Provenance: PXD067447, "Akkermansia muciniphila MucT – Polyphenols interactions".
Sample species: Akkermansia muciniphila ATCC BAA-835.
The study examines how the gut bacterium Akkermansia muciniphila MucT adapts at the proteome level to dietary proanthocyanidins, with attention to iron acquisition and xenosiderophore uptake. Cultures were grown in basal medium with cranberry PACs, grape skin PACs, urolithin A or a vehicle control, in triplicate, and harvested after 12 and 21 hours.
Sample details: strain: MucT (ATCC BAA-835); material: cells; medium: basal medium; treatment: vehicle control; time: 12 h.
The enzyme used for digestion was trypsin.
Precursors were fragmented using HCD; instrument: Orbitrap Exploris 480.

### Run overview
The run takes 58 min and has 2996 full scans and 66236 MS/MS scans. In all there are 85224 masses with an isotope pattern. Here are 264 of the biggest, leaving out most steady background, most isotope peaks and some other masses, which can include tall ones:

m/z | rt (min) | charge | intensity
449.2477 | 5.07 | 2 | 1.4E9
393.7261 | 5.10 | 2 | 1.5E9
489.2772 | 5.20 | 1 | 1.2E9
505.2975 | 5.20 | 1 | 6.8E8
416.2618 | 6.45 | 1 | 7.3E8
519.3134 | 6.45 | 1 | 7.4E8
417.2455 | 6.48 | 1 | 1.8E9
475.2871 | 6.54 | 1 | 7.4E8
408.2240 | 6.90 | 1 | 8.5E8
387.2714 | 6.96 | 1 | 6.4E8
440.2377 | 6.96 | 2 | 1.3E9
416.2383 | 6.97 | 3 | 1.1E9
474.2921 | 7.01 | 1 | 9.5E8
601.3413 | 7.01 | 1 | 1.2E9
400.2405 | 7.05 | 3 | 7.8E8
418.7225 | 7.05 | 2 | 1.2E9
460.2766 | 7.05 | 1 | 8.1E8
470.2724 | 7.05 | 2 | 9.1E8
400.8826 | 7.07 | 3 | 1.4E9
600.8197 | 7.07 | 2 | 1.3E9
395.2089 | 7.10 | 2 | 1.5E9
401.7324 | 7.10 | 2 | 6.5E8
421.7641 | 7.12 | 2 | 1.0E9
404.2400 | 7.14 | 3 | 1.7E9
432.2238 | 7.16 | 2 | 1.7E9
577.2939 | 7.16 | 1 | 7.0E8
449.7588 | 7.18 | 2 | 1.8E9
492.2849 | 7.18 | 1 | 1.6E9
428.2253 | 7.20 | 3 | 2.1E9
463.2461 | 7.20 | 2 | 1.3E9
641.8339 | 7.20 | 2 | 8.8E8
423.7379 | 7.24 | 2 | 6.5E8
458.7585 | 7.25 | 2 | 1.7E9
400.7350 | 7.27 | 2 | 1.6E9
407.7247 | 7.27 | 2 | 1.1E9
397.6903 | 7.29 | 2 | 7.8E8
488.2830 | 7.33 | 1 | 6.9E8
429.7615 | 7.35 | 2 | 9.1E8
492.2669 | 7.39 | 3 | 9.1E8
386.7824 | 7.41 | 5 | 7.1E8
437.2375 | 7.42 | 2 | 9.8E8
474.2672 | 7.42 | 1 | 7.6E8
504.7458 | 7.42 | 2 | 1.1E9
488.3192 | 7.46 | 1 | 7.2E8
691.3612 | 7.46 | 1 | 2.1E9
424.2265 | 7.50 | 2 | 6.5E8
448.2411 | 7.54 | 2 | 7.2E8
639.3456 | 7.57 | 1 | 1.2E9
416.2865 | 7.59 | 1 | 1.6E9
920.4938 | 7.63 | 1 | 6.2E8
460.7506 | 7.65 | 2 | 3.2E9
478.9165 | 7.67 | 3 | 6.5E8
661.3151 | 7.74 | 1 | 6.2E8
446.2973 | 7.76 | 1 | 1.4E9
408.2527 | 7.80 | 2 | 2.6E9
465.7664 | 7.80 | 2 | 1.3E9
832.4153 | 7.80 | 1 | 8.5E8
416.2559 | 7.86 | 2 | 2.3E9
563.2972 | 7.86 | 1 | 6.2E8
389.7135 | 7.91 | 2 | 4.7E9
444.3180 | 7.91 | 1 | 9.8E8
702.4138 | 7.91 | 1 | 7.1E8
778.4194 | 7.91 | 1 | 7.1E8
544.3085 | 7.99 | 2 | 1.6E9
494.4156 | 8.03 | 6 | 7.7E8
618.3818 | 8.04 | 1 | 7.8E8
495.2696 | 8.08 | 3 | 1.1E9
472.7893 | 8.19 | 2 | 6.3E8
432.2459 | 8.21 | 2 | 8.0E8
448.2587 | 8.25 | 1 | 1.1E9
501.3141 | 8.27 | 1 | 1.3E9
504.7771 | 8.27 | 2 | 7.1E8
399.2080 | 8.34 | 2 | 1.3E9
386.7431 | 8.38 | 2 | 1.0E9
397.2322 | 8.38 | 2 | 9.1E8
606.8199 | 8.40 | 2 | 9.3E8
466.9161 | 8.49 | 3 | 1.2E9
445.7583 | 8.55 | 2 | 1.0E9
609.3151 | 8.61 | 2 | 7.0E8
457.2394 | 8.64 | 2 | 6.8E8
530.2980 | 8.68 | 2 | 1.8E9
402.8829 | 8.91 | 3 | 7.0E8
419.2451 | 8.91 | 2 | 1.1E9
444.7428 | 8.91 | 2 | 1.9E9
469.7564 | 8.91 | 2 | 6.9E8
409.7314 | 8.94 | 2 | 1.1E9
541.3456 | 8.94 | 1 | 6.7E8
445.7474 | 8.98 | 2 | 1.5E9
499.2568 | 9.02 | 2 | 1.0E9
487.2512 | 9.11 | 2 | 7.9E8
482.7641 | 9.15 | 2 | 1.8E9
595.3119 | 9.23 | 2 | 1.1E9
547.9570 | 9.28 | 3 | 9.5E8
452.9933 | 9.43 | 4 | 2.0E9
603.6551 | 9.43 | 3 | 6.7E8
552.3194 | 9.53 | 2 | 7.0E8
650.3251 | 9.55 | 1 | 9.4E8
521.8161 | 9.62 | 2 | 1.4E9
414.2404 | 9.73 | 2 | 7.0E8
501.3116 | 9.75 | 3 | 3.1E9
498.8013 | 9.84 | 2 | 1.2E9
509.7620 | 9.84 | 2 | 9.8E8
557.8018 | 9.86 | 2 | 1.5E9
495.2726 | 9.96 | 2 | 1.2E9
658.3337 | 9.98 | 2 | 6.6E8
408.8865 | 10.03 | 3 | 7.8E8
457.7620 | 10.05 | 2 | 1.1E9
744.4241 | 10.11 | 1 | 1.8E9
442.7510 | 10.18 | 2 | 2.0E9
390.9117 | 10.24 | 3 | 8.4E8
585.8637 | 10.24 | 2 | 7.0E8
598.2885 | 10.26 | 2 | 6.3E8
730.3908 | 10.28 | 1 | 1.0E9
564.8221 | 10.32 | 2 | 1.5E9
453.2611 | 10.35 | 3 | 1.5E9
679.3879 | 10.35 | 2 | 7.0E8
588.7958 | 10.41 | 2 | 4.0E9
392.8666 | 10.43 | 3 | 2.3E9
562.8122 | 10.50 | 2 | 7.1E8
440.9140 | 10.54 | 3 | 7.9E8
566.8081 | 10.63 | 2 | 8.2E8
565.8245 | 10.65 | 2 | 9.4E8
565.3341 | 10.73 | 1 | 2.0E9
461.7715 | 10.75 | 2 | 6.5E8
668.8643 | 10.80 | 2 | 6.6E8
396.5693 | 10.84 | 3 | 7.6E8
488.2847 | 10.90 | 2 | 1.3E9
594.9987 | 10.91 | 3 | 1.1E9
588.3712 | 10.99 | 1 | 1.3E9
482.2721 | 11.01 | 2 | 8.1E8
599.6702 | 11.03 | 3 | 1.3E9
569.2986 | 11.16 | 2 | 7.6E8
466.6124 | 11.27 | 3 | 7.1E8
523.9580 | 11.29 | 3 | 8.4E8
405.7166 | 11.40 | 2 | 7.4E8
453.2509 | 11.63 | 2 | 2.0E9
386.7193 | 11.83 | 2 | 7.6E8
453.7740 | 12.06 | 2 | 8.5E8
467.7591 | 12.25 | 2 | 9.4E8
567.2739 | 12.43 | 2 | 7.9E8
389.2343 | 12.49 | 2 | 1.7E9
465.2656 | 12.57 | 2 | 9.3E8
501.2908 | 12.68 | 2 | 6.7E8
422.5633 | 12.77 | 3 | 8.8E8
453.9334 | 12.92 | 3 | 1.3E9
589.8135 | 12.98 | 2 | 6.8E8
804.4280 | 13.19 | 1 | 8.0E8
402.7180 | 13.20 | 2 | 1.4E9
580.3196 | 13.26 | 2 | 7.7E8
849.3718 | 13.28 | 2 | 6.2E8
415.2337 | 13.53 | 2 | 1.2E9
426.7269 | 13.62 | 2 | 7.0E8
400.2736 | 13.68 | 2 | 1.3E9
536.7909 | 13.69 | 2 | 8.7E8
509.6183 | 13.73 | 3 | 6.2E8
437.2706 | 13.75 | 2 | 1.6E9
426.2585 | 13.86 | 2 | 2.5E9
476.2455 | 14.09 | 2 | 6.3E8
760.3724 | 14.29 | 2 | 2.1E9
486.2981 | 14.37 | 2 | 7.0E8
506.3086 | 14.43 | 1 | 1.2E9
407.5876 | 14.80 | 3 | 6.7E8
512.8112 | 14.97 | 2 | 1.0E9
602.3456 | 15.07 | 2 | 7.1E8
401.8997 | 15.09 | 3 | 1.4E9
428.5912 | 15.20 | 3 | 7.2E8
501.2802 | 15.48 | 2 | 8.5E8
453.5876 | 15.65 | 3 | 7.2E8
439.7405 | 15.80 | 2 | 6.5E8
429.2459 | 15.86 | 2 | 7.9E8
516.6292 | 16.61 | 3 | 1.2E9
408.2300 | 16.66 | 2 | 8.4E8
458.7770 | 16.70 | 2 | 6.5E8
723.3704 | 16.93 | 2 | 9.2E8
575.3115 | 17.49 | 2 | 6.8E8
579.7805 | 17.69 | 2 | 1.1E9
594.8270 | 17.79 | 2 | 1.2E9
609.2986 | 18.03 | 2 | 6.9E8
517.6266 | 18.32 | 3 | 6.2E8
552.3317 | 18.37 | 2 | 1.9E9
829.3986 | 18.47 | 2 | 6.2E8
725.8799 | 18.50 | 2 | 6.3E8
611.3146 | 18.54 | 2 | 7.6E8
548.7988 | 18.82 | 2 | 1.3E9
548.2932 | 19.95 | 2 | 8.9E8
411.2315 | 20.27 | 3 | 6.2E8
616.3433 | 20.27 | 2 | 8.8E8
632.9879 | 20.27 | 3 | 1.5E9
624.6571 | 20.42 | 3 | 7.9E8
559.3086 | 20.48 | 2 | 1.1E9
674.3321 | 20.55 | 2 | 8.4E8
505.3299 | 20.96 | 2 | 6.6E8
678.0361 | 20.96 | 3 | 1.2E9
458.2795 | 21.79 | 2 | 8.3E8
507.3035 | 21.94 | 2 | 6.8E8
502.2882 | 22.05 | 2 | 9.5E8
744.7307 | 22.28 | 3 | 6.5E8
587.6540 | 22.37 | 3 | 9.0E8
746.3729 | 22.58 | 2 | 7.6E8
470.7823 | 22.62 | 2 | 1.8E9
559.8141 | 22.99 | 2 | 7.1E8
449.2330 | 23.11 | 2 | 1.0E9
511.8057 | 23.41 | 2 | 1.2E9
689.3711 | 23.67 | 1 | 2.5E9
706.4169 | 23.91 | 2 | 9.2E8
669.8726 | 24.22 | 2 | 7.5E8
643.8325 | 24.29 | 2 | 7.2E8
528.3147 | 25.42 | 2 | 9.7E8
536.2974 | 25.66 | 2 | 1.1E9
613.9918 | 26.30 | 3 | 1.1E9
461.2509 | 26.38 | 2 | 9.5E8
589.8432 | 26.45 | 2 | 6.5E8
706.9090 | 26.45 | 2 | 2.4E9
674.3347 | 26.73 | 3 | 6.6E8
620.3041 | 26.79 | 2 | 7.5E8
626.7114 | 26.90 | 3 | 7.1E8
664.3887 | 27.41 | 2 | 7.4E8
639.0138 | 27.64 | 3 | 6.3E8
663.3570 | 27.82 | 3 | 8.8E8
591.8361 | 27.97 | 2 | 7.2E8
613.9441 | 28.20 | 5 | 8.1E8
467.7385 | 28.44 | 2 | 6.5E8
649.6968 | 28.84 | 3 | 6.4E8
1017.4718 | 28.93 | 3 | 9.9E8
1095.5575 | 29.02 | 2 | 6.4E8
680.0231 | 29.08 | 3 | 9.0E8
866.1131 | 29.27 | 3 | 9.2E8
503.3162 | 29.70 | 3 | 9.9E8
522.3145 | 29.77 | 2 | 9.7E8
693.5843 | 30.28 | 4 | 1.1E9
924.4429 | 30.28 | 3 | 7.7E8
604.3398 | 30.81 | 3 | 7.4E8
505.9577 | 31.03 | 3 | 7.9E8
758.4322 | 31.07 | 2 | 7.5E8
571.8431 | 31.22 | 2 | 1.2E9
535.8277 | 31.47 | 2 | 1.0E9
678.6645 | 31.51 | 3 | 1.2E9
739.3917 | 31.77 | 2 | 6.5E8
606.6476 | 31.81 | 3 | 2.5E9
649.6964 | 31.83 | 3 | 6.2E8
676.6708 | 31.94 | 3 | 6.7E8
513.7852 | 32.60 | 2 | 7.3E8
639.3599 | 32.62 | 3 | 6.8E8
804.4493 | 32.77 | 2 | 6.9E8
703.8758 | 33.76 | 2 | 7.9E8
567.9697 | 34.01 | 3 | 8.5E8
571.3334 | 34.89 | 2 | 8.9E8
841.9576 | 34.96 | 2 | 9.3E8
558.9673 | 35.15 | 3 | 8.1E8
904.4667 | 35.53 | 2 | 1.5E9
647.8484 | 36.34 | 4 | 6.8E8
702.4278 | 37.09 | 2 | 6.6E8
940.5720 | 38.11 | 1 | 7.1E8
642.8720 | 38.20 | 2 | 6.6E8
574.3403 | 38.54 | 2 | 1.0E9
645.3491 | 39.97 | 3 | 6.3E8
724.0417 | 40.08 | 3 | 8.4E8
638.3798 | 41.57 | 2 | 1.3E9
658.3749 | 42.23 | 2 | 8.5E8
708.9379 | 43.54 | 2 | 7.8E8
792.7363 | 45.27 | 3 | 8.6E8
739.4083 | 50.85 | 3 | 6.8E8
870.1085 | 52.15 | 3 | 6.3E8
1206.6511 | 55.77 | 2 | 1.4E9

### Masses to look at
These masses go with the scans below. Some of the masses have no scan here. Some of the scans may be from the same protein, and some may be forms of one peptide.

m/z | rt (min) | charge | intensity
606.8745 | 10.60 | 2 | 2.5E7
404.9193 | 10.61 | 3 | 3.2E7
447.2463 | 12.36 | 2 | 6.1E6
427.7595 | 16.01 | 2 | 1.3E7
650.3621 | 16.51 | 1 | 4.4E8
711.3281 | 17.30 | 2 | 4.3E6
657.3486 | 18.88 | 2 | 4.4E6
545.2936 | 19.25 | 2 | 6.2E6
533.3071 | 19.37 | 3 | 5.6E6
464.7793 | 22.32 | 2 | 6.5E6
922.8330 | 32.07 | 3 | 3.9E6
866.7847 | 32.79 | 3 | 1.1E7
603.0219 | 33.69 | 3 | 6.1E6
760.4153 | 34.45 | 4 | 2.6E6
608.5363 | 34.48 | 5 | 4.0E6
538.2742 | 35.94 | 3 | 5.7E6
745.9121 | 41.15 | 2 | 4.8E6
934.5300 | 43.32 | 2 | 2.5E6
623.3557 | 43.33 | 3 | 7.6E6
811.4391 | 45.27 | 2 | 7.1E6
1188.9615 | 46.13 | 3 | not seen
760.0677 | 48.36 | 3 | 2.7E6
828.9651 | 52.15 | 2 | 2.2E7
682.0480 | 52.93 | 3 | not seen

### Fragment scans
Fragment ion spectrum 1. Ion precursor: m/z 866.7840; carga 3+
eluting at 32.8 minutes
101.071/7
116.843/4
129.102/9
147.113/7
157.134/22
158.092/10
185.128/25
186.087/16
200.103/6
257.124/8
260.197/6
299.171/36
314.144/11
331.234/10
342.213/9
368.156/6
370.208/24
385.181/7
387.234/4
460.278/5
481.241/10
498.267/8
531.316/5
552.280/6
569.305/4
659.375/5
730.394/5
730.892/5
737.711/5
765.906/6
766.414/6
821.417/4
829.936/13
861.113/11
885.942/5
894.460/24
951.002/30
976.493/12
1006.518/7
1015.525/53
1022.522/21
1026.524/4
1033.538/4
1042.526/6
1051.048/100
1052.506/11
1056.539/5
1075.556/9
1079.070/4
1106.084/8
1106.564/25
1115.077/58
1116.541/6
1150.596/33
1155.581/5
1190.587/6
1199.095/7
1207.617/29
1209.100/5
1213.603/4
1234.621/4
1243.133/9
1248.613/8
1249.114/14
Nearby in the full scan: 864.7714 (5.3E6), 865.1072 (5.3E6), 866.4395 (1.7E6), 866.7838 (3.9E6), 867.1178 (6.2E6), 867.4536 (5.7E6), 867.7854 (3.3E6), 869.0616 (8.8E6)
Marked peaks:
mz,ion
1051.048,y19++
1115.077,y20++
1015.525,y18++
299.171,b3+
1150.596,y21++
951.002,y17++
1207.617,y22++
185.128,b2+
1106.564,y20-NH3++
894.460,y16++
370.208,b4+
157.134,a2+
186.087,AN internal
829.936,y15++
976.493,y9+
861.113,parent-NH3+++
314.144,NAQ internal
331.234,y3+
481.241,b5-NH3+
158.092,AN-CO internal
1243.133,y23++
342.213,a4+
129.102,y1-H2O+
1075.556,y10+
498.267,b5+
257.124,ANA internal
147.113,y1+
1199.095,y22-NH3++
385.181,ANAQ internal
101.071,imm. Q
1006.518,y18-H2O++
766.414,y14++ M+1
552.280,b6-NH3+
260.197,y2+
765.906,y14++
1190.587,y11+
200.103,AQ internal
1042.526,y19-NH3++
531.316,y5+
730.892,y13++ M+1
659.375,y6+
730.394,y13++
460.278,y4+
885.942,y16-NH3++
569.305,b6+
1234.621,y23-NH3++
821.417,y15-NH3++
First choice: LANAQAELEQARLDVSTEQAEALK (confidence 0.99)
Protein: Efflux transporter, RND family, MFP subunit (Amuc_1939, B2UNN6)

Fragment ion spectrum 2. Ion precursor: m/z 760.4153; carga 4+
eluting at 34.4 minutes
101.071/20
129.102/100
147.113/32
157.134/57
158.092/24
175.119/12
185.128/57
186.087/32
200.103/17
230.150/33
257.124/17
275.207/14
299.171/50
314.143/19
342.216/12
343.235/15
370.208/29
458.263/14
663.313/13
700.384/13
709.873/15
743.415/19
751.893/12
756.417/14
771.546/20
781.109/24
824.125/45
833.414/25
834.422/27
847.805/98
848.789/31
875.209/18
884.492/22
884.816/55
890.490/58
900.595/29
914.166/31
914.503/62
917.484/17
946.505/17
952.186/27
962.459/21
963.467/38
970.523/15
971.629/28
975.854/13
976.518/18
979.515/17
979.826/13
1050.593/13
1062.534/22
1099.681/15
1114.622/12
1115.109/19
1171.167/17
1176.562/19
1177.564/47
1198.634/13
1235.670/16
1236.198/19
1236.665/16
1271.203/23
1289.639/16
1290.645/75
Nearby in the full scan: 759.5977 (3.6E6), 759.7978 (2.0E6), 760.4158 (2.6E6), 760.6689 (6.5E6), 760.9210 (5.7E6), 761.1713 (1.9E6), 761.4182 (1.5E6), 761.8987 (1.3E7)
Relative to scan 1, this peptide measures about 440.30 Da heavier. Shared peaks include that scan's b2+, b3+, b4+ and y1+. Moved by the same mass, divided by the ion's charge: that scan's y3+ to 771.546 (y7+ here), y4+ to 900.595 (y8+ here), y5+ to 971.629 (y9+ here), y6+ to 1099.681 (y10+ here), y16++ to 1114.622 (y20++ here).
Marked peaks:
mz,ion
129.102,y1-H2O+
847.805,y23+++
1290.645,b24++
914.503,y25+++ M+1
890.490,y24+++
185.128,b2+
157.134,a2+
299.171,b3+
824.125,y22+++
186.087,AN internal
147.113,y1+
914.166,y25+++
370.208,b4+
900.595,y8+
971.629,y9+
952.186,y26+++
158.092,AN-CO internal
781.109,y21+++
1271.203,y23++
101.071,imm. Q
771.546,y7+
743.415,y20+++
1171.167,y21++
200.103,AQ internal
257.124,ANA internal
1235.670,y22++
1099.681,y10+
275.207,y2+
975.854,y27+++
700.384,y13-NH3++
1114.622,y20++
342.216,a4+
First choice: LANAQAELEQARLDVSTEQAEALKAIKK (confidence 0.99)
Protein: Efflux transporter, RND family, MFP subunit (Amuc_1939, B2UNN6)

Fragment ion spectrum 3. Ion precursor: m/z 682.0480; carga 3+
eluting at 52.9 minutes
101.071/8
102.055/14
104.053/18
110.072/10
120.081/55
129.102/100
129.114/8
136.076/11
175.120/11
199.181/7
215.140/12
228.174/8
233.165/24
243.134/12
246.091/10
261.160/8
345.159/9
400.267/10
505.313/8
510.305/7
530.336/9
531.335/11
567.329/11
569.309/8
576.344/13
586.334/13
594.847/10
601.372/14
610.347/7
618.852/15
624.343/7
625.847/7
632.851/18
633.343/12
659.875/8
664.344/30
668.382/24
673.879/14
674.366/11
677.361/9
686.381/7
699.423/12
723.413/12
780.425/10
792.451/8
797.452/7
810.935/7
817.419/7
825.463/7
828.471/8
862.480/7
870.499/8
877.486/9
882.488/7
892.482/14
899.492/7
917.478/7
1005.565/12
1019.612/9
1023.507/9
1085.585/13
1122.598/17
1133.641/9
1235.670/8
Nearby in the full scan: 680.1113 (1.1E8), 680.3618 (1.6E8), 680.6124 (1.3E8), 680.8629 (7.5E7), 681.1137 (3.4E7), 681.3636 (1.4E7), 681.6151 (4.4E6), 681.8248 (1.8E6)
Marked peaks: no assignments
First choice: not identified

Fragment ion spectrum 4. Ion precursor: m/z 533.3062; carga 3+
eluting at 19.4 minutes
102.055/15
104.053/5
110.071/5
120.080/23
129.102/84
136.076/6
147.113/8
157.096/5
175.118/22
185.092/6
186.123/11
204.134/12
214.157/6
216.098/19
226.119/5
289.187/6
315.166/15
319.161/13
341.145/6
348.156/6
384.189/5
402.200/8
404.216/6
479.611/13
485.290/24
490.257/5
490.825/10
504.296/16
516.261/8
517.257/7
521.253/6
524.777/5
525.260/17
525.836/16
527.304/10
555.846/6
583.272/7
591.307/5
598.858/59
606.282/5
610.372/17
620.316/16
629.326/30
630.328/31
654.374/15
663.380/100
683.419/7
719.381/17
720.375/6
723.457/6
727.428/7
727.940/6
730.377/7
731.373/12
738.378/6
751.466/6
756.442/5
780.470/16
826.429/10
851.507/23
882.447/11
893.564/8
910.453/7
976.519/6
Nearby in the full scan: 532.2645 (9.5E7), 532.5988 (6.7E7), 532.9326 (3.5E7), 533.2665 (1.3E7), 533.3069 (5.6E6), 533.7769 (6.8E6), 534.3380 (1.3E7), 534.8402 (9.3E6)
Marked peaks:
mz,ion
663.380,y11++
598.858,y10++
485.290,y12+++
175.118,y1+
504.296,y13+++
102.055,imm. E
654.374,y11-H2O++
315.166,GKE internal
490.825,y8++
527.304,parent-H2O+++
402.200,b4+
727.428,y12++
751.466,y6-NH3+
384.189,b4-H2O+
First choice: SGKESELVLRVPQR (confidence 0.90)
Protein: Efflux transporter, RND family, MFP subunit (Amuc_1939, B2UNN6)
Probable second peptide in the scan: MKVETFETPQDAAK (3+, m/z 532.26): y1+ 147.113, y3+ 289.187, y4+ 404.216, y6+ 629.326, y7+ 730.377

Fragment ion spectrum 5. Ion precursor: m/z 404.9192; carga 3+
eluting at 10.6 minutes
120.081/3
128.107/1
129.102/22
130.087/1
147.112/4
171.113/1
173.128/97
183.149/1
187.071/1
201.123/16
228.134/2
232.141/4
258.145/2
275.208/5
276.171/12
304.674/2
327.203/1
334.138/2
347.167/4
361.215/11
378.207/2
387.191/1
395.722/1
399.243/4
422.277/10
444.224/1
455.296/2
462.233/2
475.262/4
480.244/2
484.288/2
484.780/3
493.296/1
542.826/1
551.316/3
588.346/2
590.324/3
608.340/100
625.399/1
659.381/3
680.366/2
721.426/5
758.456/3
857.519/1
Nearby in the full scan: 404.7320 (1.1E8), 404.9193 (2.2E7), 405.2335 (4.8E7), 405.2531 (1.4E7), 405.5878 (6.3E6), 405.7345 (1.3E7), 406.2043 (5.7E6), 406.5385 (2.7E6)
Marked peaks:
mz,ion
399.243,parent-NH3+++
232.141,y2+
475.262,y4+
347.167,y3+
659.381,y6+
758.456,y7+
484.780,y9-NH3++
455.296,b4+
588.346,y5+
484.288,y9-H2O++
857.519,y8+
493.296,y9++
625.399,b6+
542.826,y10++
First choice: KVQVVALKDGR (confidence 0.90)
Protein: Efflux transporter, RND family, MFP subunit (Amuc_1939, B2UNN6)
Probable second peptide in the scan: SLGEFKK (2+, m/z 404.73): y1+ 147.112, b2+ 201.123, b3+ 258.145, y2+ 275.208, y3+ 422.277, y4+ 551.316, y5+ 608.340, y6+ 721.426

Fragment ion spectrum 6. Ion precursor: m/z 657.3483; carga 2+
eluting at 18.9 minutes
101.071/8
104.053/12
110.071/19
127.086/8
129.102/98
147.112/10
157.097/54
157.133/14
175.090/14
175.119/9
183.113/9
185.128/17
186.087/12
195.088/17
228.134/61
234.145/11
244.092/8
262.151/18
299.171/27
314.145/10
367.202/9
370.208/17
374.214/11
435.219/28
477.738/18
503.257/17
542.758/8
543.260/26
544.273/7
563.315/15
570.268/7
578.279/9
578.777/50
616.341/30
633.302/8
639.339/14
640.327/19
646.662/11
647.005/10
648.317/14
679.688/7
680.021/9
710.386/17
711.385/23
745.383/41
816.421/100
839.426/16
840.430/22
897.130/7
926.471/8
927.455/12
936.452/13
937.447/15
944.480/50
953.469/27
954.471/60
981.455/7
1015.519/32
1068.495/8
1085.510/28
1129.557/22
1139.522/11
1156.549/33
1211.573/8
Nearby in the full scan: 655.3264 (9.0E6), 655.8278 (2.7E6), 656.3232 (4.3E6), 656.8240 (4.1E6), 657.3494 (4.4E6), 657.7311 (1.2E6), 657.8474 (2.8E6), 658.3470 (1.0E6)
Relative to scan 1, this peptide measures about 1284.65 Da lighter. Shared peaks include scan 1's b2+, b3+ and b4+.
Marked peaks:
mz,ion
816.421,y7+
944.480,y8+
745.383,y6+
1015.519,y9+
616.341,y5+
299.171,b3+
1129.557,y10+
370.208,b4+
185.128,b2+
503.257,y4+
157.133,a2+
927.455,y8-NH3+
374.214,y3+
314.145,NAQ internal
175.119,y1+
926.471,y8-H2O+
101.071,imm. Q
First choice: LANAQAELEQAR (confidence 0.99)
Protein: Efflux transporter, RND family, MFP subunit (Amuc_1939, B2UNN6)

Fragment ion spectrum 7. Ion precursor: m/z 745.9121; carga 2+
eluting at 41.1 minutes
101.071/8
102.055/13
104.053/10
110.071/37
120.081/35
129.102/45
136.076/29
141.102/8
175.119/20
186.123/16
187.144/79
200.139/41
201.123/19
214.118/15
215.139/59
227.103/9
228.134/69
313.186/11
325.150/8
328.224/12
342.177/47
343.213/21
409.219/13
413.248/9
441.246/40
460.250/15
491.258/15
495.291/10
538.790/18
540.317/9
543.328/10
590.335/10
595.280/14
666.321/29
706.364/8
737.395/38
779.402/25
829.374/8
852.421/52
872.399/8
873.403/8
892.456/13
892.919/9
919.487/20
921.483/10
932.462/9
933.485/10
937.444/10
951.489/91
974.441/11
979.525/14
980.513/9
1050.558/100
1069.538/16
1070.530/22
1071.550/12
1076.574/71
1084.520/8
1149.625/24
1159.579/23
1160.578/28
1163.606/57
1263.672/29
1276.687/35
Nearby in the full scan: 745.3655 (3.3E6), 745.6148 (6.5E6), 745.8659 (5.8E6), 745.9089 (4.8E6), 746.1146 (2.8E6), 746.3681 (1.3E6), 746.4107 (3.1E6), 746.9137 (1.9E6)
Marked peaks:
mz,ion
187.144,a2+
1076.574,y10+
215.139,b2+
1163.606,y11+
737.395,parent-NH3++
1276.687,y12+
120.081,imm. F
666.321,y6+
779.402,y7+
175.119,y1+
538.790,y10++
979.525,y9+
595.280,y5+
409.219,y3+
328.224,b3+
First choice: TIISPSLLAADFSR (confidence 0.99)
Protein: Ribulose-phosphate 3-epimerase (rpe, B2UM28)
Probable second peptide in the scan: NLNVVVDFVSASAR (2+, m/z 745.90): b2+ 228.134, b3+ 342.177, b4+ 441.246, y5+ 491.258, b5+ 540.317, y8+ 852.421, y9+ 951.489, y10+ 1050.558, y11+ 1149.625, y12+ 1263.672

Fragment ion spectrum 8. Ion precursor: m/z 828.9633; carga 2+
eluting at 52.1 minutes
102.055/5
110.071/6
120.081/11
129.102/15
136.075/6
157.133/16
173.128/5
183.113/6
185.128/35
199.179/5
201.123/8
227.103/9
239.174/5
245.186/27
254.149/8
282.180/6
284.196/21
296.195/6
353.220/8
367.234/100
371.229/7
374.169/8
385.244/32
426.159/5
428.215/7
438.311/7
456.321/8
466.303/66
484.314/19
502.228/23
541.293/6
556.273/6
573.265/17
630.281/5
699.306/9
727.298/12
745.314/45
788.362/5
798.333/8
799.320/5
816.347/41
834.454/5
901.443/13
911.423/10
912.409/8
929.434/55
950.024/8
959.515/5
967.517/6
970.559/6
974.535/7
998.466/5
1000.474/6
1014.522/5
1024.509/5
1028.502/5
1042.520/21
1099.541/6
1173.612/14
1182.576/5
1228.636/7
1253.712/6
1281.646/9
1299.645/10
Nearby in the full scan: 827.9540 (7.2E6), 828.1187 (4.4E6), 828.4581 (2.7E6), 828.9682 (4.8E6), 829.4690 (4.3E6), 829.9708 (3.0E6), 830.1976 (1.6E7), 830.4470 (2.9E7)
Marked peaks:
mz,ion
367.234,b4-H2O+
466.303,b5-H2O+
185.128,b2+
385.244,b4+
245.186,y2+
502.228,PEFQ internal
284.196,b3+
484.314,b5+
573.265,PEFQA internal
157.133,a2+
1173.612,y11+
120.081,imm. F
1299.645,b13+
1281.646,b13-H2O+
227.103,PE internal
456.321,a5+
374.169,PEF internal
201.123,VT internal
183.113,VT-H2O internal
967.517,b9-H2O+
173.128,VT-CO internal
102.055,imm. E
First choice: ALVTVPEFQAGDALIL (confidence 0.90)
Protein: Efflux transporter, RND family, MFP subunit (Amuc_1939, B2UNN6)

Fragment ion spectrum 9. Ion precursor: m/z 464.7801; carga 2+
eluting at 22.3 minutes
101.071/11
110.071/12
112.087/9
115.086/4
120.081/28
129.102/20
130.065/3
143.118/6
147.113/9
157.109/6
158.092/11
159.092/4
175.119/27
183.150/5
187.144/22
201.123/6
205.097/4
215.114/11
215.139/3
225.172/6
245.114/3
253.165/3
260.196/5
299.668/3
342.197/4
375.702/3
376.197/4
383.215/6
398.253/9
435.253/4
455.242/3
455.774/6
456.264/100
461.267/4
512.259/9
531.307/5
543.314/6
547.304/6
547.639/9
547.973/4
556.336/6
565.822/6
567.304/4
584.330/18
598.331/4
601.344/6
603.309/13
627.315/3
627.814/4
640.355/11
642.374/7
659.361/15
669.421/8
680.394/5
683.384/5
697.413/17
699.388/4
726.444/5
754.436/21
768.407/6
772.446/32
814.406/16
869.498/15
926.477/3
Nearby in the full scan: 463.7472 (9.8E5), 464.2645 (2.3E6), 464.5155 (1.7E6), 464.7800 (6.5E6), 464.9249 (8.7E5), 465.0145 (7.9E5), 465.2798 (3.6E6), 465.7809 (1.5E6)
Marked peaks:
mz,ion
456.264,parent-NH3++
772.446,y6+
175.119,y1+
754.436,b6+
584.330,b4+
697.413,b5+
659.361,y5+
101.071,imm. Q
158.092,y1-NH3+
215.114,y2-NH3+
112.087,imm. R-NH3
398.253,b3+
669.421,a5+
556.336,a4+
455.774,parent-H2O++
157.109,y1-H2O+
680.394,b5-NH3+
726.444,a6+
531.307,y4+
567.304,b4-NH3+
159.092,imm. W
253.165,b2-NH3+
First choice: RLQWLGR (confidence 0.99)
Protein: Efflux transporter, RND family, MFP subunit (Amuc_1939, B2UNN6)

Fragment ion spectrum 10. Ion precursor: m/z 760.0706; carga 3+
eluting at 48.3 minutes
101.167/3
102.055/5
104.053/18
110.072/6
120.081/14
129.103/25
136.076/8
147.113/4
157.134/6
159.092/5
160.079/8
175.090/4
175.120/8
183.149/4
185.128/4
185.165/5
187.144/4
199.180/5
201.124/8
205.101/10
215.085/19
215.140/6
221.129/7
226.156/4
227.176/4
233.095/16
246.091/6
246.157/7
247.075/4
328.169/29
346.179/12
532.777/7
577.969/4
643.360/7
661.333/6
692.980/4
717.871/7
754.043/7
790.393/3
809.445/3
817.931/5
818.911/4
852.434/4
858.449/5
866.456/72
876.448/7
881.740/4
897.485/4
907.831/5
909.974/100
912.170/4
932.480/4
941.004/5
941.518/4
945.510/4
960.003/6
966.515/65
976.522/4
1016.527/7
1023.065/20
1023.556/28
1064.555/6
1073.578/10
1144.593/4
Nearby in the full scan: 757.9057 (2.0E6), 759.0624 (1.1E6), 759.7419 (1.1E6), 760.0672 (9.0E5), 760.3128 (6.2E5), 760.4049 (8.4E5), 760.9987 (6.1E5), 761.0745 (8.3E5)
Marked peaks:
mz,ion
909.974,y17++
866.456,y16++
966.515,y18++
328.169,b3-H2O+
1023.065,y19++
215.085,b2-H2O+
104.053,imm. M
233.095,b2+
120.081,imm. F
346.179,b3+
1073.578,y20++
205.101,a2+
175.120,y1+
201.124,IS internal
246.157,y2+
717.871,y13++
643.360,b6+
1016.527,b19++
532.777,y9++
157.134,LA-CO internal
661.333,y12++
215.140,TI internal
1064.555,y9+
817.931,y15++
102.055,imm. E
199.180,II-CO internal
227.176,II internal
187.144,TI-CO internal
185.128,LA internal
First choice: MTIISPSLLAADFSRIGEEAR selected as M+1 (confidence 0.99)
Protein: Ribulose-phosphate 3-epimerase (rpe, B2UM28)

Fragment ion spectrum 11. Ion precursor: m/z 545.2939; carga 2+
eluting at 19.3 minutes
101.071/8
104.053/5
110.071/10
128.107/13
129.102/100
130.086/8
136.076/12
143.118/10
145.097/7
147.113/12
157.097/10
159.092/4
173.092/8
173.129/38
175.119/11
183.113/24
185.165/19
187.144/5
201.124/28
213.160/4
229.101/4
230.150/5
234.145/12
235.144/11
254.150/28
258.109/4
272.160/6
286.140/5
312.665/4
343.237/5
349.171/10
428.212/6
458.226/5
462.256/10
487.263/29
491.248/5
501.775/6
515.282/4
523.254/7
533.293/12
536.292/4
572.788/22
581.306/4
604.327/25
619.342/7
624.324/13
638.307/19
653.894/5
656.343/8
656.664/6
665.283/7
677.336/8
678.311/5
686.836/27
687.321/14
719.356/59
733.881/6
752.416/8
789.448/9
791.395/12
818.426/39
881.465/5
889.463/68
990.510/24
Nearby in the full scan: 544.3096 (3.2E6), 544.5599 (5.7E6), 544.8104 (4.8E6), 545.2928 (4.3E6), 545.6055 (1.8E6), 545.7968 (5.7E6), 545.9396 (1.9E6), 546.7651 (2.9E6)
Marked peaks:
mz,ion
129.102,y1-H2O+
889.463,y9+
719.356,y7+
818.426,y8+
173.129,a2+
201.124,b2+
254.150,b3-H2O+
604.327,y6+
990.510,y10+
183.113,b2-H2O+
234.145,y2+
533.293,y5+
147.113,y1+
349.171,y3+
462.256,y4+
173.092,TA internal
130.086,y1-NH3+
145.097,TA-CO internal
272.160,b3+
286.140,AVD internal
258.109,DAA internal
536.292,parent-H2O++
515.282,y5-H2O+
First choice: VTAVDAALDSK (confidence 0.99)
Protein: Efflux transporter, RND family, MFP subunit (Amuc_1939, B2UNN6)

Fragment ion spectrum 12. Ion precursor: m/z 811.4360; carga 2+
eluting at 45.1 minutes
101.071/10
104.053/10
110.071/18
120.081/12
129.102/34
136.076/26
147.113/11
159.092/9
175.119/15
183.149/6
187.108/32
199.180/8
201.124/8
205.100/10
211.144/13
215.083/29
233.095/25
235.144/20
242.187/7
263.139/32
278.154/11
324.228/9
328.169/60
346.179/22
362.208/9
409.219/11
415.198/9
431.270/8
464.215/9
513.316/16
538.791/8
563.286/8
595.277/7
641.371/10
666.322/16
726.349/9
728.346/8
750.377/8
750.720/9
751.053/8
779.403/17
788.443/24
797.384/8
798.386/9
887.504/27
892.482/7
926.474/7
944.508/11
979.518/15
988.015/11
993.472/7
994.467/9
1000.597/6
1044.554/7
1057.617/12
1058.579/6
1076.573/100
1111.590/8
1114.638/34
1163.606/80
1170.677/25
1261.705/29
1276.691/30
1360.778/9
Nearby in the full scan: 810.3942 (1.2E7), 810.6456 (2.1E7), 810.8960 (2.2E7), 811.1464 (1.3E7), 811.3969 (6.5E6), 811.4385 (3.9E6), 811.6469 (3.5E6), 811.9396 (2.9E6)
Against scan 7, this peptide measures about 131.05 Da heavier. Recurring here: that scan's y3+, y6+, y7+, y9+, y10+, y10++, y11+ and y12+. Shifted by that mass: that scan's b2+ to 346.179 (b3+ here).
Marked peaks:
mz,ion
1076.573,y10+
1163.606,y11+
328.169,b3-H2O+
1276.691,y12+
215.083,b2-H2O+
233.095,b2+
346.179,b3+
779.403,y7+
666.322,y6+
979.518,y9+
175.119,y1+
120.081,imm. F
409.219,y3+
104.053,imm. M
205.100,a2+
538.791,y10++
201.124,IS internal
892.482,y8+
First choice: MTIISPSLLAADFSR (confidence 0.99)
Protein: Ribulose-phosphate 3-epimerase (rpe, B2UM28)
Probable second peptide in the scan: YVVFGGLVFQPIQR (2+, m/z 811.96): b2+ 263.139, b3+ 362.208, y4+ 513.316, y5+ 641.371, y6+ 788.443, y7+ 887.504, y8+ 1000.597, y9+ 1057.617, y10+ 1114.638, y11+ 1261.705, y12+ 1360.778

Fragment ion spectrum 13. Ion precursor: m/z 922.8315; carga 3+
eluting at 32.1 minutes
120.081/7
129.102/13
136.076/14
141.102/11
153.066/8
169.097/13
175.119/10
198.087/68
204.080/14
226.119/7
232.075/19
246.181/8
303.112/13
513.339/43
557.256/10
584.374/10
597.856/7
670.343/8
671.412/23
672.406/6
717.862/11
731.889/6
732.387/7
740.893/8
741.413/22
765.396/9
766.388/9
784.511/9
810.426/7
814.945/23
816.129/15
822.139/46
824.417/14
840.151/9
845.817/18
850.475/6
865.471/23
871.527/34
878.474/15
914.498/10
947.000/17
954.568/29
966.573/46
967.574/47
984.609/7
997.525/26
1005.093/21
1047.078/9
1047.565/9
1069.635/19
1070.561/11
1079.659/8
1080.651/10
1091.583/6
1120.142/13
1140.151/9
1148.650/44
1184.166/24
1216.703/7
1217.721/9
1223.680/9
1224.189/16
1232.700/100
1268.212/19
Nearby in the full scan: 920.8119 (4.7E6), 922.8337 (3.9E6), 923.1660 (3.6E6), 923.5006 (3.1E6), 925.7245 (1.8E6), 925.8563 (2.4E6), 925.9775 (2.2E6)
Marked peaks:
mz,ion
1232.700,y24++
967.574,y10-NH3+
1148.650,y22++
513.339,y5+
871.527,y9+
954.568,y18++
1184.166,y23++
671.412,y7+
1005.093,y19++
1268.212,y25++
232.075,b2+
1224.189,y24-NH3++
204.080,a2+
303.112,b3+
1120.142,y21++
129.102,y1-H2O+
169.097,AP internal
141.102,AP-CO internal
557.256,PAGTET internal
584.374,y6+
1223.680,y24-H2O++
246.181,y2+
984.609,y10+
226.119,PAG internal
First choice: GC(pam)APAGTETPLRLQTNTLSISAPGIVK (confidence 0.75)
Protein: Efflux transporter, RND family, MFP subunit (Amuc_1939, B2UNN6), if the peptide is right

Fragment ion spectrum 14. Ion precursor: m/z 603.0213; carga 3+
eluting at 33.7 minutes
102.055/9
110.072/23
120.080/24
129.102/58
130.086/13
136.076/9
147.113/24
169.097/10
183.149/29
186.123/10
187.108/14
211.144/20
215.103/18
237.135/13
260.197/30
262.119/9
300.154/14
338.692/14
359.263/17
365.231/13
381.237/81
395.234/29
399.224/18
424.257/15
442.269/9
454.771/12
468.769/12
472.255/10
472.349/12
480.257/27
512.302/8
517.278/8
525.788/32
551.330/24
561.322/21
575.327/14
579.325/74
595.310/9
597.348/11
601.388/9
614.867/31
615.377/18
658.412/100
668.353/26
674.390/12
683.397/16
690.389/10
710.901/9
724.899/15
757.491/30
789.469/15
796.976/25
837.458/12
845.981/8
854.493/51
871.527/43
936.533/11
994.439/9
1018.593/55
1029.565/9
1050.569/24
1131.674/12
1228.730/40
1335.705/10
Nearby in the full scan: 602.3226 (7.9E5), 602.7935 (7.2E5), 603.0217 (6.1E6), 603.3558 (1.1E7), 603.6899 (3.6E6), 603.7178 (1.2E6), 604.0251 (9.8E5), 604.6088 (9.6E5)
Marked peaks:
mz,ion
658.412,y6+
579.325,b5+
129.102,y1-H2O+
1018.593,y9+
854.493,y15++
871.527,y8+
1228.730,y11+
525.788,b9++
614.867,y11++
757.491,y7+
260.197,y2+
395.234,b7++
183.149,PL-CO internal
480.257,DKVH internal
668.353,b12++
796.976,y14++
147.113,y1+
551.330,a5+
120.080,imm. F
1050.569,b9+
110.072,imm. H
561.322,b5-H2O+
211.144,PL internal
399.224,VGEI internal
215.103,b2+
359.263,y3+
683.397,y12++
424.257,b4-H2O+
789.469,b7+
724.899,b13++
338.692,b6++
300.154,GEI internal
187.108,a2+
575.327,b10++
365.231,KVH internal
237.135,VH internal
130.086,y1-NH3+
472.349,y4+
468.769,b8++
1131.674,y10+
674.390,y12-H2O++
936.533,b8+
597.348,parent-NH3+++
472.255,PLFN internal
1335.705,b12+
601.388,y5+
262.119,FN internal
102.055,imm. E
442.269,b4+
517.278,b9-NH3++
845.981,y15-NH3++
First choice: VDKVHPLFNVGEIVLK (confidence 0.99)
Protein: Efflux transporter, RND family, MFP subunit (Amuc_1939, B2UNN6)

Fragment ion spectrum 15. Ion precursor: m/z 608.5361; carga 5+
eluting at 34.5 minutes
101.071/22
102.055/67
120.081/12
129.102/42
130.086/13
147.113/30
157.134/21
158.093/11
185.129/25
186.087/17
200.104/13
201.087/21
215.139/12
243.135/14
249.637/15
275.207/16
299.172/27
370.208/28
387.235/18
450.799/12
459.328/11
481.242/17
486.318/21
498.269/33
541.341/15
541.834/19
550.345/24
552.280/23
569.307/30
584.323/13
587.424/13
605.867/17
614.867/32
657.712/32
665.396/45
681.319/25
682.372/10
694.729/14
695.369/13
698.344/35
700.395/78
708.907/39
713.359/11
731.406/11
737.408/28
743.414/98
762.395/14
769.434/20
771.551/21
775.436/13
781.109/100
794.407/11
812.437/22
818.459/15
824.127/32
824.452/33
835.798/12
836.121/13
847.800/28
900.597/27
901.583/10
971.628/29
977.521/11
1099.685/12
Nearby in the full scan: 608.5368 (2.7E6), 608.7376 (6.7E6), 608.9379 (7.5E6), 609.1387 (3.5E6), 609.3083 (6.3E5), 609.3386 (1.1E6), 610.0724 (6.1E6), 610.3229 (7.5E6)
The same neutral mass as scan 2, in a different charge state and at about the same time. Shared peaks include that scan's y7+, y8+, y9+, y10+, y20+++, y21+++, y22+++ and y23+++.
Marked peaks:
mz,ion
781.109,y21+++
743.414,y20+++
700.395,y19+++
102.055,imm. E
665.396,y12++
129.102,y1-H2O+
708.907,y13++
698.344,b7+
498.269,b5+
824.127,y22+++
614.867,y11++
657.712,y18+++
147.113,y1+
569.307,b6+
971.628,y9+
370.208,b4+
847.800,y23+++
900.597,y8+
299.172,b3+
185.129,b2+
681.319,b7-NH3+
550.345,y10++
552.280,b6-NH3+
101.071,imm. Q
201.087,AE internal
771.551,y7+
486.318,y9++
157.134,a2+
541.834,y10-NH3++
186.087,AN internal
605.867,y11-H2O++
481.242,b5-NH3+
275.207,y2+
541.341,y10-H2O++
243.135,EL internal
762.395,b14++
587.424,y5+
200.104,AQ internal
130.086,y1-NH3+
215.139,EL-CO internal
450.799,y8++
1099.685,y10+
459.328,y4+
158.093,AN-CO internal
794.407,b8-NH3+
First choice: LANAQAELEQARLDVSTEQAEALKAIKK (confidence 0.99)
Protein: Efflux transporter, RND family, MFP subunit (Amuc_1939, B2UNN6)

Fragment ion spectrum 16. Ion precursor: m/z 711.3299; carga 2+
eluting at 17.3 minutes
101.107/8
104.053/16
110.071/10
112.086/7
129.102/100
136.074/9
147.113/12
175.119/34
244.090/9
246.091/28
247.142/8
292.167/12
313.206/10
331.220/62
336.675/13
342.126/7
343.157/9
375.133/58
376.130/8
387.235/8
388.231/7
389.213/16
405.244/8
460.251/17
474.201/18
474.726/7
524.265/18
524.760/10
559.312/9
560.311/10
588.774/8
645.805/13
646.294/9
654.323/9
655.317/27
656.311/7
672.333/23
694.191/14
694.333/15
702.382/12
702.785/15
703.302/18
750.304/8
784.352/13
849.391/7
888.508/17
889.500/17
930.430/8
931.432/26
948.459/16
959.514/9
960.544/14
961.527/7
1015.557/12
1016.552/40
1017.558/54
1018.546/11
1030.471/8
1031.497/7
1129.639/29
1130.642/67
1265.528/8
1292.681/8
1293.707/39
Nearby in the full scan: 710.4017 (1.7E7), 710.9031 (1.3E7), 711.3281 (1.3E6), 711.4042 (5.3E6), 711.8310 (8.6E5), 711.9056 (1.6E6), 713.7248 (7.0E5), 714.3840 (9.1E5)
Marked peaks:
mz,ion
331.220,y2+
375.133,b3+
175.119,y1+
246.091,b2+
655.317,y5-NH3+
931.432,y7-NH3+
474.201,b4+
524.265,y8++
948.459,y7+
104.053,imm. M
336.675,y5++
784.352,y6-NH3+
645.805,y10++
112.086,imm. R-NH3
474.726,y7++
First choice: MNEVFEPEDRR (confidence 0.99)
Protein: Hydrogenase expression/formation protein HypD (Amuc_1401, B2UKV2)

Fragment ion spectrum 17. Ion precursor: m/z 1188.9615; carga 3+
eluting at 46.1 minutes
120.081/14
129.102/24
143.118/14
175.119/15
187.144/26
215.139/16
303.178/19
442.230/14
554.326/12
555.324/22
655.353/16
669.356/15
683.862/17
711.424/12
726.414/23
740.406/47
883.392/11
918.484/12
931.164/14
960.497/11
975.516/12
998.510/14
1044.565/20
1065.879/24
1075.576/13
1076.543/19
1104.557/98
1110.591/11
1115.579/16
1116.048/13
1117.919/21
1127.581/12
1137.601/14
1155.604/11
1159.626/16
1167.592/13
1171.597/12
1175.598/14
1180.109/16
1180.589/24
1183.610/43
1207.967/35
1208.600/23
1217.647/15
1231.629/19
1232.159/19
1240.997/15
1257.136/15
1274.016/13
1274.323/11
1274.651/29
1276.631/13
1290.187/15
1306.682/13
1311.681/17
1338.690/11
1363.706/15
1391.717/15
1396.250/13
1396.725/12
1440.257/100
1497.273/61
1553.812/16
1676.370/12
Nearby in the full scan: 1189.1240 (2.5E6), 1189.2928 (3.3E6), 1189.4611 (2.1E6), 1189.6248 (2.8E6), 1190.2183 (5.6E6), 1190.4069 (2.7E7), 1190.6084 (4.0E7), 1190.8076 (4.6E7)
Marked peaks: no assignments
First choice: unknown

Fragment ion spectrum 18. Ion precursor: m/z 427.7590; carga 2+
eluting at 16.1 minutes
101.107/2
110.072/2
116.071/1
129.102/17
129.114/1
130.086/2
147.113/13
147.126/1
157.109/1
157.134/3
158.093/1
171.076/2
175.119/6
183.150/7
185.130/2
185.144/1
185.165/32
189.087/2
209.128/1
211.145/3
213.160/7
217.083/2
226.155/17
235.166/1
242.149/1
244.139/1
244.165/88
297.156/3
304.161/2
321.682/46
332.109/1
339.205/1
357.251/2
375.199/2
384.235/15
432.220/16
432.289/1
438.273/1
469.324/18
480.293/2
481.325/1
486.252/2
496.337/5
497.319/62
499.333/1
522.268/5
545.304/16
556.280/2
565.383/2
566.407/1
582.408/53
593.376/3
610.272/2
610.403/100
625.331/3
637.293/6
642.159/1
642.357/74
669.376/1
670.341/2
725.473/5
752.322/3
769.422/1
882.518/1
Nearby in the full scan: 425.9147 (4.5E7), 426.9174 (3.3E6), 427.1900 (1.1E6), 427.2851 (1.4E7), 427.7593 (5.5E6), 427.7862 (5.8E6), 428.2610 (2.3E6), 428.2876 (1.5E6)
Marked peaks:
mz,ion
642.357,y5+
321.682,y5++
185.165,a2+
545.304,y4+
432.220,y3+
213.160,b2+
175.119,y1+
625.331,y5-NH3+
304.161,y2+
157.109,y1-H2O+
129.114,imm. R
339.205,PLQ internal
158.093,y1-NH3+
First choice: VIPLQER (confidence 0.99)
Protein: Efflux transporter, RND family, MFP subunit (Amuc_1939, B2UNN6)
Probable second peptide in the scan: RLNIIPK (2+, m/z 427.29): y1+ 147.113, y2+ 244.165, y3+ 357.251, b3+ 384.235, b4+ 497.319, b5+ 610.403

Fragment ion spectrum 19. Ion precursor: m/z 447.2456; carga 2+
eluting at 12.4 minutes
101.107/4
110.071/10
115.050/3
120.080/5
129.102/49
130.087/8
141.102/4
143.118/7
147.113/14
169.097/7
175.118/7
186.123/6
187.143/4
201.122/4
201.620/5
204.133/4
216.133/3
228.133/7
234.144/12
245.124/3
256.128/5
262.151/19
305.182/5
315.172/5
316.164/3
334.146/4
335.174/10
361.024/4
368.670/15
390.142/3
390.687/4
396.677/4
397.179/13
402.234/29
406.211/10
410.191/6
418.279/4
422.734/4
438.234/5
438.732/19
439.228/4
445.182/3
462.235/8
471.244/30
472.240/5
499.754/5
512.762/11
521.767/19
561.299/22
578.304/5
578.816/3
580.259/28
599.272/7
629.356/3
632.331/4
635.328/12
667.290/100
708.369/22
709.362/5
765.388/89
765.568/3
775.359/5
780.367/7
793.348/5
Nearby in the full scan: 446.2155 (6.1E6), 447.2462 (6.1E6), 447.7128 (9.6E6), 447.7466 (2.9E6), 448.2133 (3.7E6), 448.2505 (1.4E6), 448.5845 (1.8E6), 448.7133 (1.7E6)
Marked peaks:
mz,ion
765.388,y7+
561.299,y5+
708.369,y6+
438.732,parent-NH3++
262.151,y2+
175.118,y1+
169.097,b2-NH3+
186.123,b2+
120.080,imm. F
438.234,parent-H2O++
632.331,b6+
101.107,a1+
245.124,y2-NH3+
316.164,b3-NH3+
First choice: KGFLGESR (confidence 0.99)
Protein: Aldo/keto reductase (Amuc_1802, B2UN09)

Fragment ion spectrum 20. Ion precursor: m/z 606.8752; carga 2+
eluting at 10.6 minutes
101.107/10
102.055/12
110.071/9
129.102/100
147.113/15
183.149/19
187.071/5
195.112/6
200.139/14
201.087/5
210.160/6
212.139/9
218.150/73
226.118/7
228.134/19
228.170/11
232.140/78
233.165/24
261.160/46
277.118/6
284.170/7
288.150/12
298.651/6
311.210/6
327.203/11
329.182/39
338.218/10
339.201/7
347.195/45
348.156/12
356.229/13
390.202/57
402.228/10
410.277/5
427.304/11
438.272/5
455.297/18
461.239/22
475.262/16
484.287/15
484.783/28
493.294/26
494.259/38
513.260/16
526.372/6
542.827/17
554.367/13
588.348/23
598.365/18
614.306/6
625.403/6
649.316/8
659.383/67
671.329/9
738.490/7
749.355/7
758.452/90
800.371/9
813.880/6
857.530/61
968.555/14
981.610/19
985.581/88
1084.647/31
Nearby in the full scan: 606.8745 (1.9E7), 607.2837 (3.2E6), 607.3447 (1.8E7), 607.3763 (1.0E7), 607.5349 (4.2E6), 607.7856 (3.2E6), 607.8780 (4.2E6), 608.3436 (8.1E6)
The same neutral mass as scan 5, in a different charge state and at about the same time. The peaks in common include that scan's b6+, y2+, y4+, y5+, y6+, y7+, y9++ and y10++.
Marked peaks:
mz,ion
758.452,y7+
985.581,y9+
232.140,y2+
659.383,y6+
1084.647,y10+
484.783,y9-NH3++
493.294,y9++
588.348,y5+
228.134,VQ internal
981.610,b9+
455.297,b4+
598.365,parent-NH3++
542.827,y10++
475.262,y4+
484.287,y9-H2O++
968.555,y9-NH3+
200.139,VQ-CO internal
554.367,b5+
356.229,b3+
228.170,b2+
327.203,VQV internal
427.304,a4+
338.218,b3-H2O+
101.107,a1+
738.490,b7+
339.201,b3-NH3+
526.372,a5+
625.403,b6+
210.160,b2-H2O+
438.272,b4-NH3+
First choice: KVQVVALKDGR (confidence 0.99)
Protein: Efflux transporter, RND family, MFP subunit (Amuc_1939, B2UNN6)
Probable second peptide in the scan: RMPQTGEEAESPQKGDSWQHK (4+, m/z 607.28): y1+ 147.113, y2+ 284.170, b2+ 288.150, b4+ 513.260, b5+ 614.306, b6+ 671.329, b7+ 800.371

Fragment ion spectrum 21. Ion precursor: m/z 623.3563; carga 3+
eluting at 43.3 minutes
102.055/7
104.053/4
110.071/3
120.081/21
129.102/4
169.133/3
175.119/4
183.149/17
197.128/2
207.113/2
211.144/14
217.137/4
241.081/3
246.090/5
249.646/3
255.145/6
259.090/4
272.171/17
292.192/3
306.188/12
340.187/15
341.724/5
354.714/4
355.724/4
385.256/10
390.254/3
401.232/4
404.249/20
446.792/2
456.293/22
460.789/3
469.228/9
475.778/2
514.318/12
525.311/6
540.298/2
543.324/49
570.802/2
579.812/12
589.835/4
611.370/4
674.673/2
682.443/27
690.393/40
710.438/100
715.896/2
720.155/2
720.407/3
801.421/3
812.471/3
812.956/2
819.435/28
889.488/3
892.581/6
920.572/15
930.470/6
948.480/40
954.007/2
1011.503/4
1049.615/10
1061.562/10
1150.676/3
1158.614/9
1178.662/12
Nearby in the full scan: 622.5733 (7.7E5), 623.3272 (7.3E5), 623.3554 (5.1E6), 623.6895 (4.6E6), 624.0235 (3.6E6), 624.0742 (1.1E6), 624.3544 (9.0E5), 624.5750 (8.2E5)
Marked peaks:
mz,ion
710.438,b6+
543.324,y5+
948.480,y8+
690.393,y6+
819.435,y7+
682.443,a6+
456.293,y4+
120.081,imm. F
404.249,b7++
272.171,y2+
183.149,IP-CO internal
920.572,b8+
340.187,PLE internal
211.144,IP internal
306.188,b5++
1178.662,b10+
514.318,b4+
579.812,y10++
1049.615,b9+
1061.562,y9+
385.256,y3+
1158.614,y10+
469.228,PLEE internal
102.055,imm. E
255.145,y2-NH3+
525.311,b9++
892.581,a8+
930.470,y8-H2O+
175.119,y1+
104.053,imm. M
355.724,b6++
611.370,b5+
259.090,EE internal
589.835,b10++
401.232,b3+
217.137,a2+
801.421,y7-H2O+
812.471,y14++
460.789,b8++
169.133,PV-CO internal
241.081,EE-H2O internal
570.802,y10-H2O++
197.128,PV internal
First choice: MIRIPVPLEEFSALPR (confidence 0.99)
Protein: Efflux transporter, RND family, MFP subunit (Amuc_1939, B2UNN6)

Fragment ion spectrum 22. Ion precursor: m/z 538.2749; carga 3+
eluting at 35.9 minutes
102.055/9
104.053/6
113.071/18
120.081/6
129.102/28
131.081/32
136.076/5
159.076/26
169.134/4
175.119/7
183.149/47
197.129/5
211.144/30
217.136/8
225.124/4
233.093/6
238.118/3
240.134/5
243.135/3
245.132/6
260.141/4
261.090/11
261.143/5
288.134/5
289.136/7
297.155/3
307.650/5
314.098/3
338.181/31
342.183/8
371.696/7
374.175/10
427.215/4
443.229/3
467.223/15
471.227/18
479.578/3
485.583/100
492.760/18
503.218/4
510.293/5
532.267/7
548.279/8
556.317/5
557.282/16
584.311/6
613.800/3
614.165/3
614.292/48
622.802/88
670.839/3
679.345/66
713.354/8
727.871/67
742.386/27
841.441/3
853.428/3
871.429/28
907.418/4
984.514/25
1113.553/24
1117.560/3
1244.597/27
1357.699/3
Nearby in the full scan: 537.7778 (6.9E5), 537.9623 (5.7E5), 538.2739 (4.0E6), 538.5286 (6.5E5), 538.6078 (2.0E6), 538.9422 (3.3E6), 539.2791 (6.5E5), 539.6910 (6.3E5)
Marked peaks:
mz,ion
485.583,y11+++
622.802,y9++
727.871,y11++
679.345,y10++
614.292,y4+
183.149,PL-CO internal
131.081,a2+
338.181,y2+
211.144,PL internal
871.429,b8+
742.386,b7+
1244.597,y9+
159.076,b2+
984.514,y7+
1113.553,y8+
492.760,y7++
471.227,PLME internal
557.282,y8++
467.223,y3+
261.090,ME internal
374.175,LME internal
102.055,imm. E
713.354,PLMELE internal
217.136,LM-CO internal
342.183,PLM internal
548.279,y8-H2O++
175.119,y1+
532.267,parent-H2O+++
371.696,y5++
120.081,imm. F
104.053,imm. M
233.093,ME-CO internal
245.132,LM internal
584.311,PLMEL internal
307.650,y4++
136.076,imm. Y
427.215,y6-H2O++
503.218,MELE internal
225.124,EL-H2O internal
443.229,TPLM internal
613.800,y9-H2O++
243.135,EL internal
238.118,b3-H2O+
First choice: GTPLMELEKFEYR (confidence 0.99)
Protein: Efflux transporter, RND family, MFP subunit (Amuc_1939, B2UNN6)

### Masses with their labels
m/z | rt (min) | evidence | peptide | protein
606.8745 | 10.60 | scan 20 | KVQVVALKDGR | Efflux transporter, RND family, MFP subunit (B2UNN6)
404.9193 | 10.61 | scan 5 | KVQVVALKDGR | Efflux transporter, RND family, MFP subunit (B2UNN6)
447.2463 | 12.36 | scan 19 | KGFLGESR | Aldo/keto reductase (B2UN09)
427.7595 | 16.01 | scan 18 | VIPLQER | Efflux transporter, RND family, MFP subunit (B2UNN6)
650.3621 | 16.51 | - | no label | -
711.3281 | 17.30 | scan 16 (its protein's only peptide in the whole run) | MNEVFEPEDRR | Hydrogenase expression/formation protein HypD (B2UKV2) (rests on one peptide)
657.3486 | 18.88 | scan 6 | LANAQAELEQAR | Efflux transporter, RND family, MFP subunit (B2UNN6)
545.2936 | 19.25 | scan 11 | VTAVDAALDSK | Efflux transporter, RND family, MFP subunit (B2UNN6)
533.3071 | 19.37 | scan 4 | SGKESELVLRVPQR | Efflux transporter, RND family, MFP subunit (B2UNN6)
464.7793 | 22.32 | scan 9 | RLQWLGR | Efflux transporter, RND family, MFP subunit (B2UNN6)
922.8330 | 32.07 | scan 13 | GC(pam)APAGTETPLRLQTNTLSISAPGIVK (uncertain) | Efflux transporter, RND family, MFP subunit (B2UNN6), if the peptide is right
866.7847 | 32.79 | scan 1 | LANAQAELEQARLDVSTEQAEALK | Efflux transporter, RND family, MFP subunit (B2UNN6)
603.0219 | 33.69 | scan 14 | VDKVHPLFNVGEIVLK | Efflux transporter, RND family, MFP subunit (B2UNN6)
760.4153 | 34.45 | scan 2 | LANAQAELEQARLDVSTEQAEALKAIKK | Efflux transporter, RND family, MFP subunit (B2UNN6)
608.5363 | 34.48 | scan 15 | LANAQAELEQARLDVSTEQAEALKAIKK | Efflux transporter, RND family, MFP subunit (B2UNN6)
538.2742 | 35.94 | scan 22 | GTPLMELEKFEYR | Efflux transporter, RND family, MFP subunit (B2UNN6)
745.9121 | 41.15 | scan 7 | TIISPSLLAADFSR | rpe
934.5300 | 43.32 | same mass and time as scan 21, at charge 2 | MIRIPVPLEEFSALPR | Efflux transporter, RND family, MFP subunit (B2UNN6)
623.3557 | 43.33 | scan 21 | MIRIPVPLEEFSALPR | Efflux transporter, RND family, MFP subunit (B2UNN6)
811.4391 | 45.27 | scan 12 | MTIISPSLLAADFSR | rpe
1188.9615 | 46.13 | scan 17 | no label | -
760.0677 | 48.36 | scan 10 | MTIISPSLLAADFSRIGEEAR selected as M+1 | rpe
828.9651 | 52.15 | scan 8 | ALVTVPEFQAGDALIL | Efflux transporter, RND family, MFP subunit (B2UNN6)
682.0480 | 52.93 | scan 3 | no label | -

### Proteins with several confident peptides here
- Scans 1, 2, 4, 5, 6, 8, 9, 11, 14, 15, 18, 20, 21 and 22: 12 peptides of Efflux transporter, RND family, MFP subunit (Amuc_1939, B2UNN6). These scans cover residues 85-113, 116-143, 151-164, 218-240, 261-278 and 344-370 of its 370 residues. Scan 13 may belong here too.
- Scans 7, 10 and 12: 3 peptides of Ribulose-phosphate 3-epimerase (rpe, B2UM28). These scans cover residues 1-21 of its 217 residues.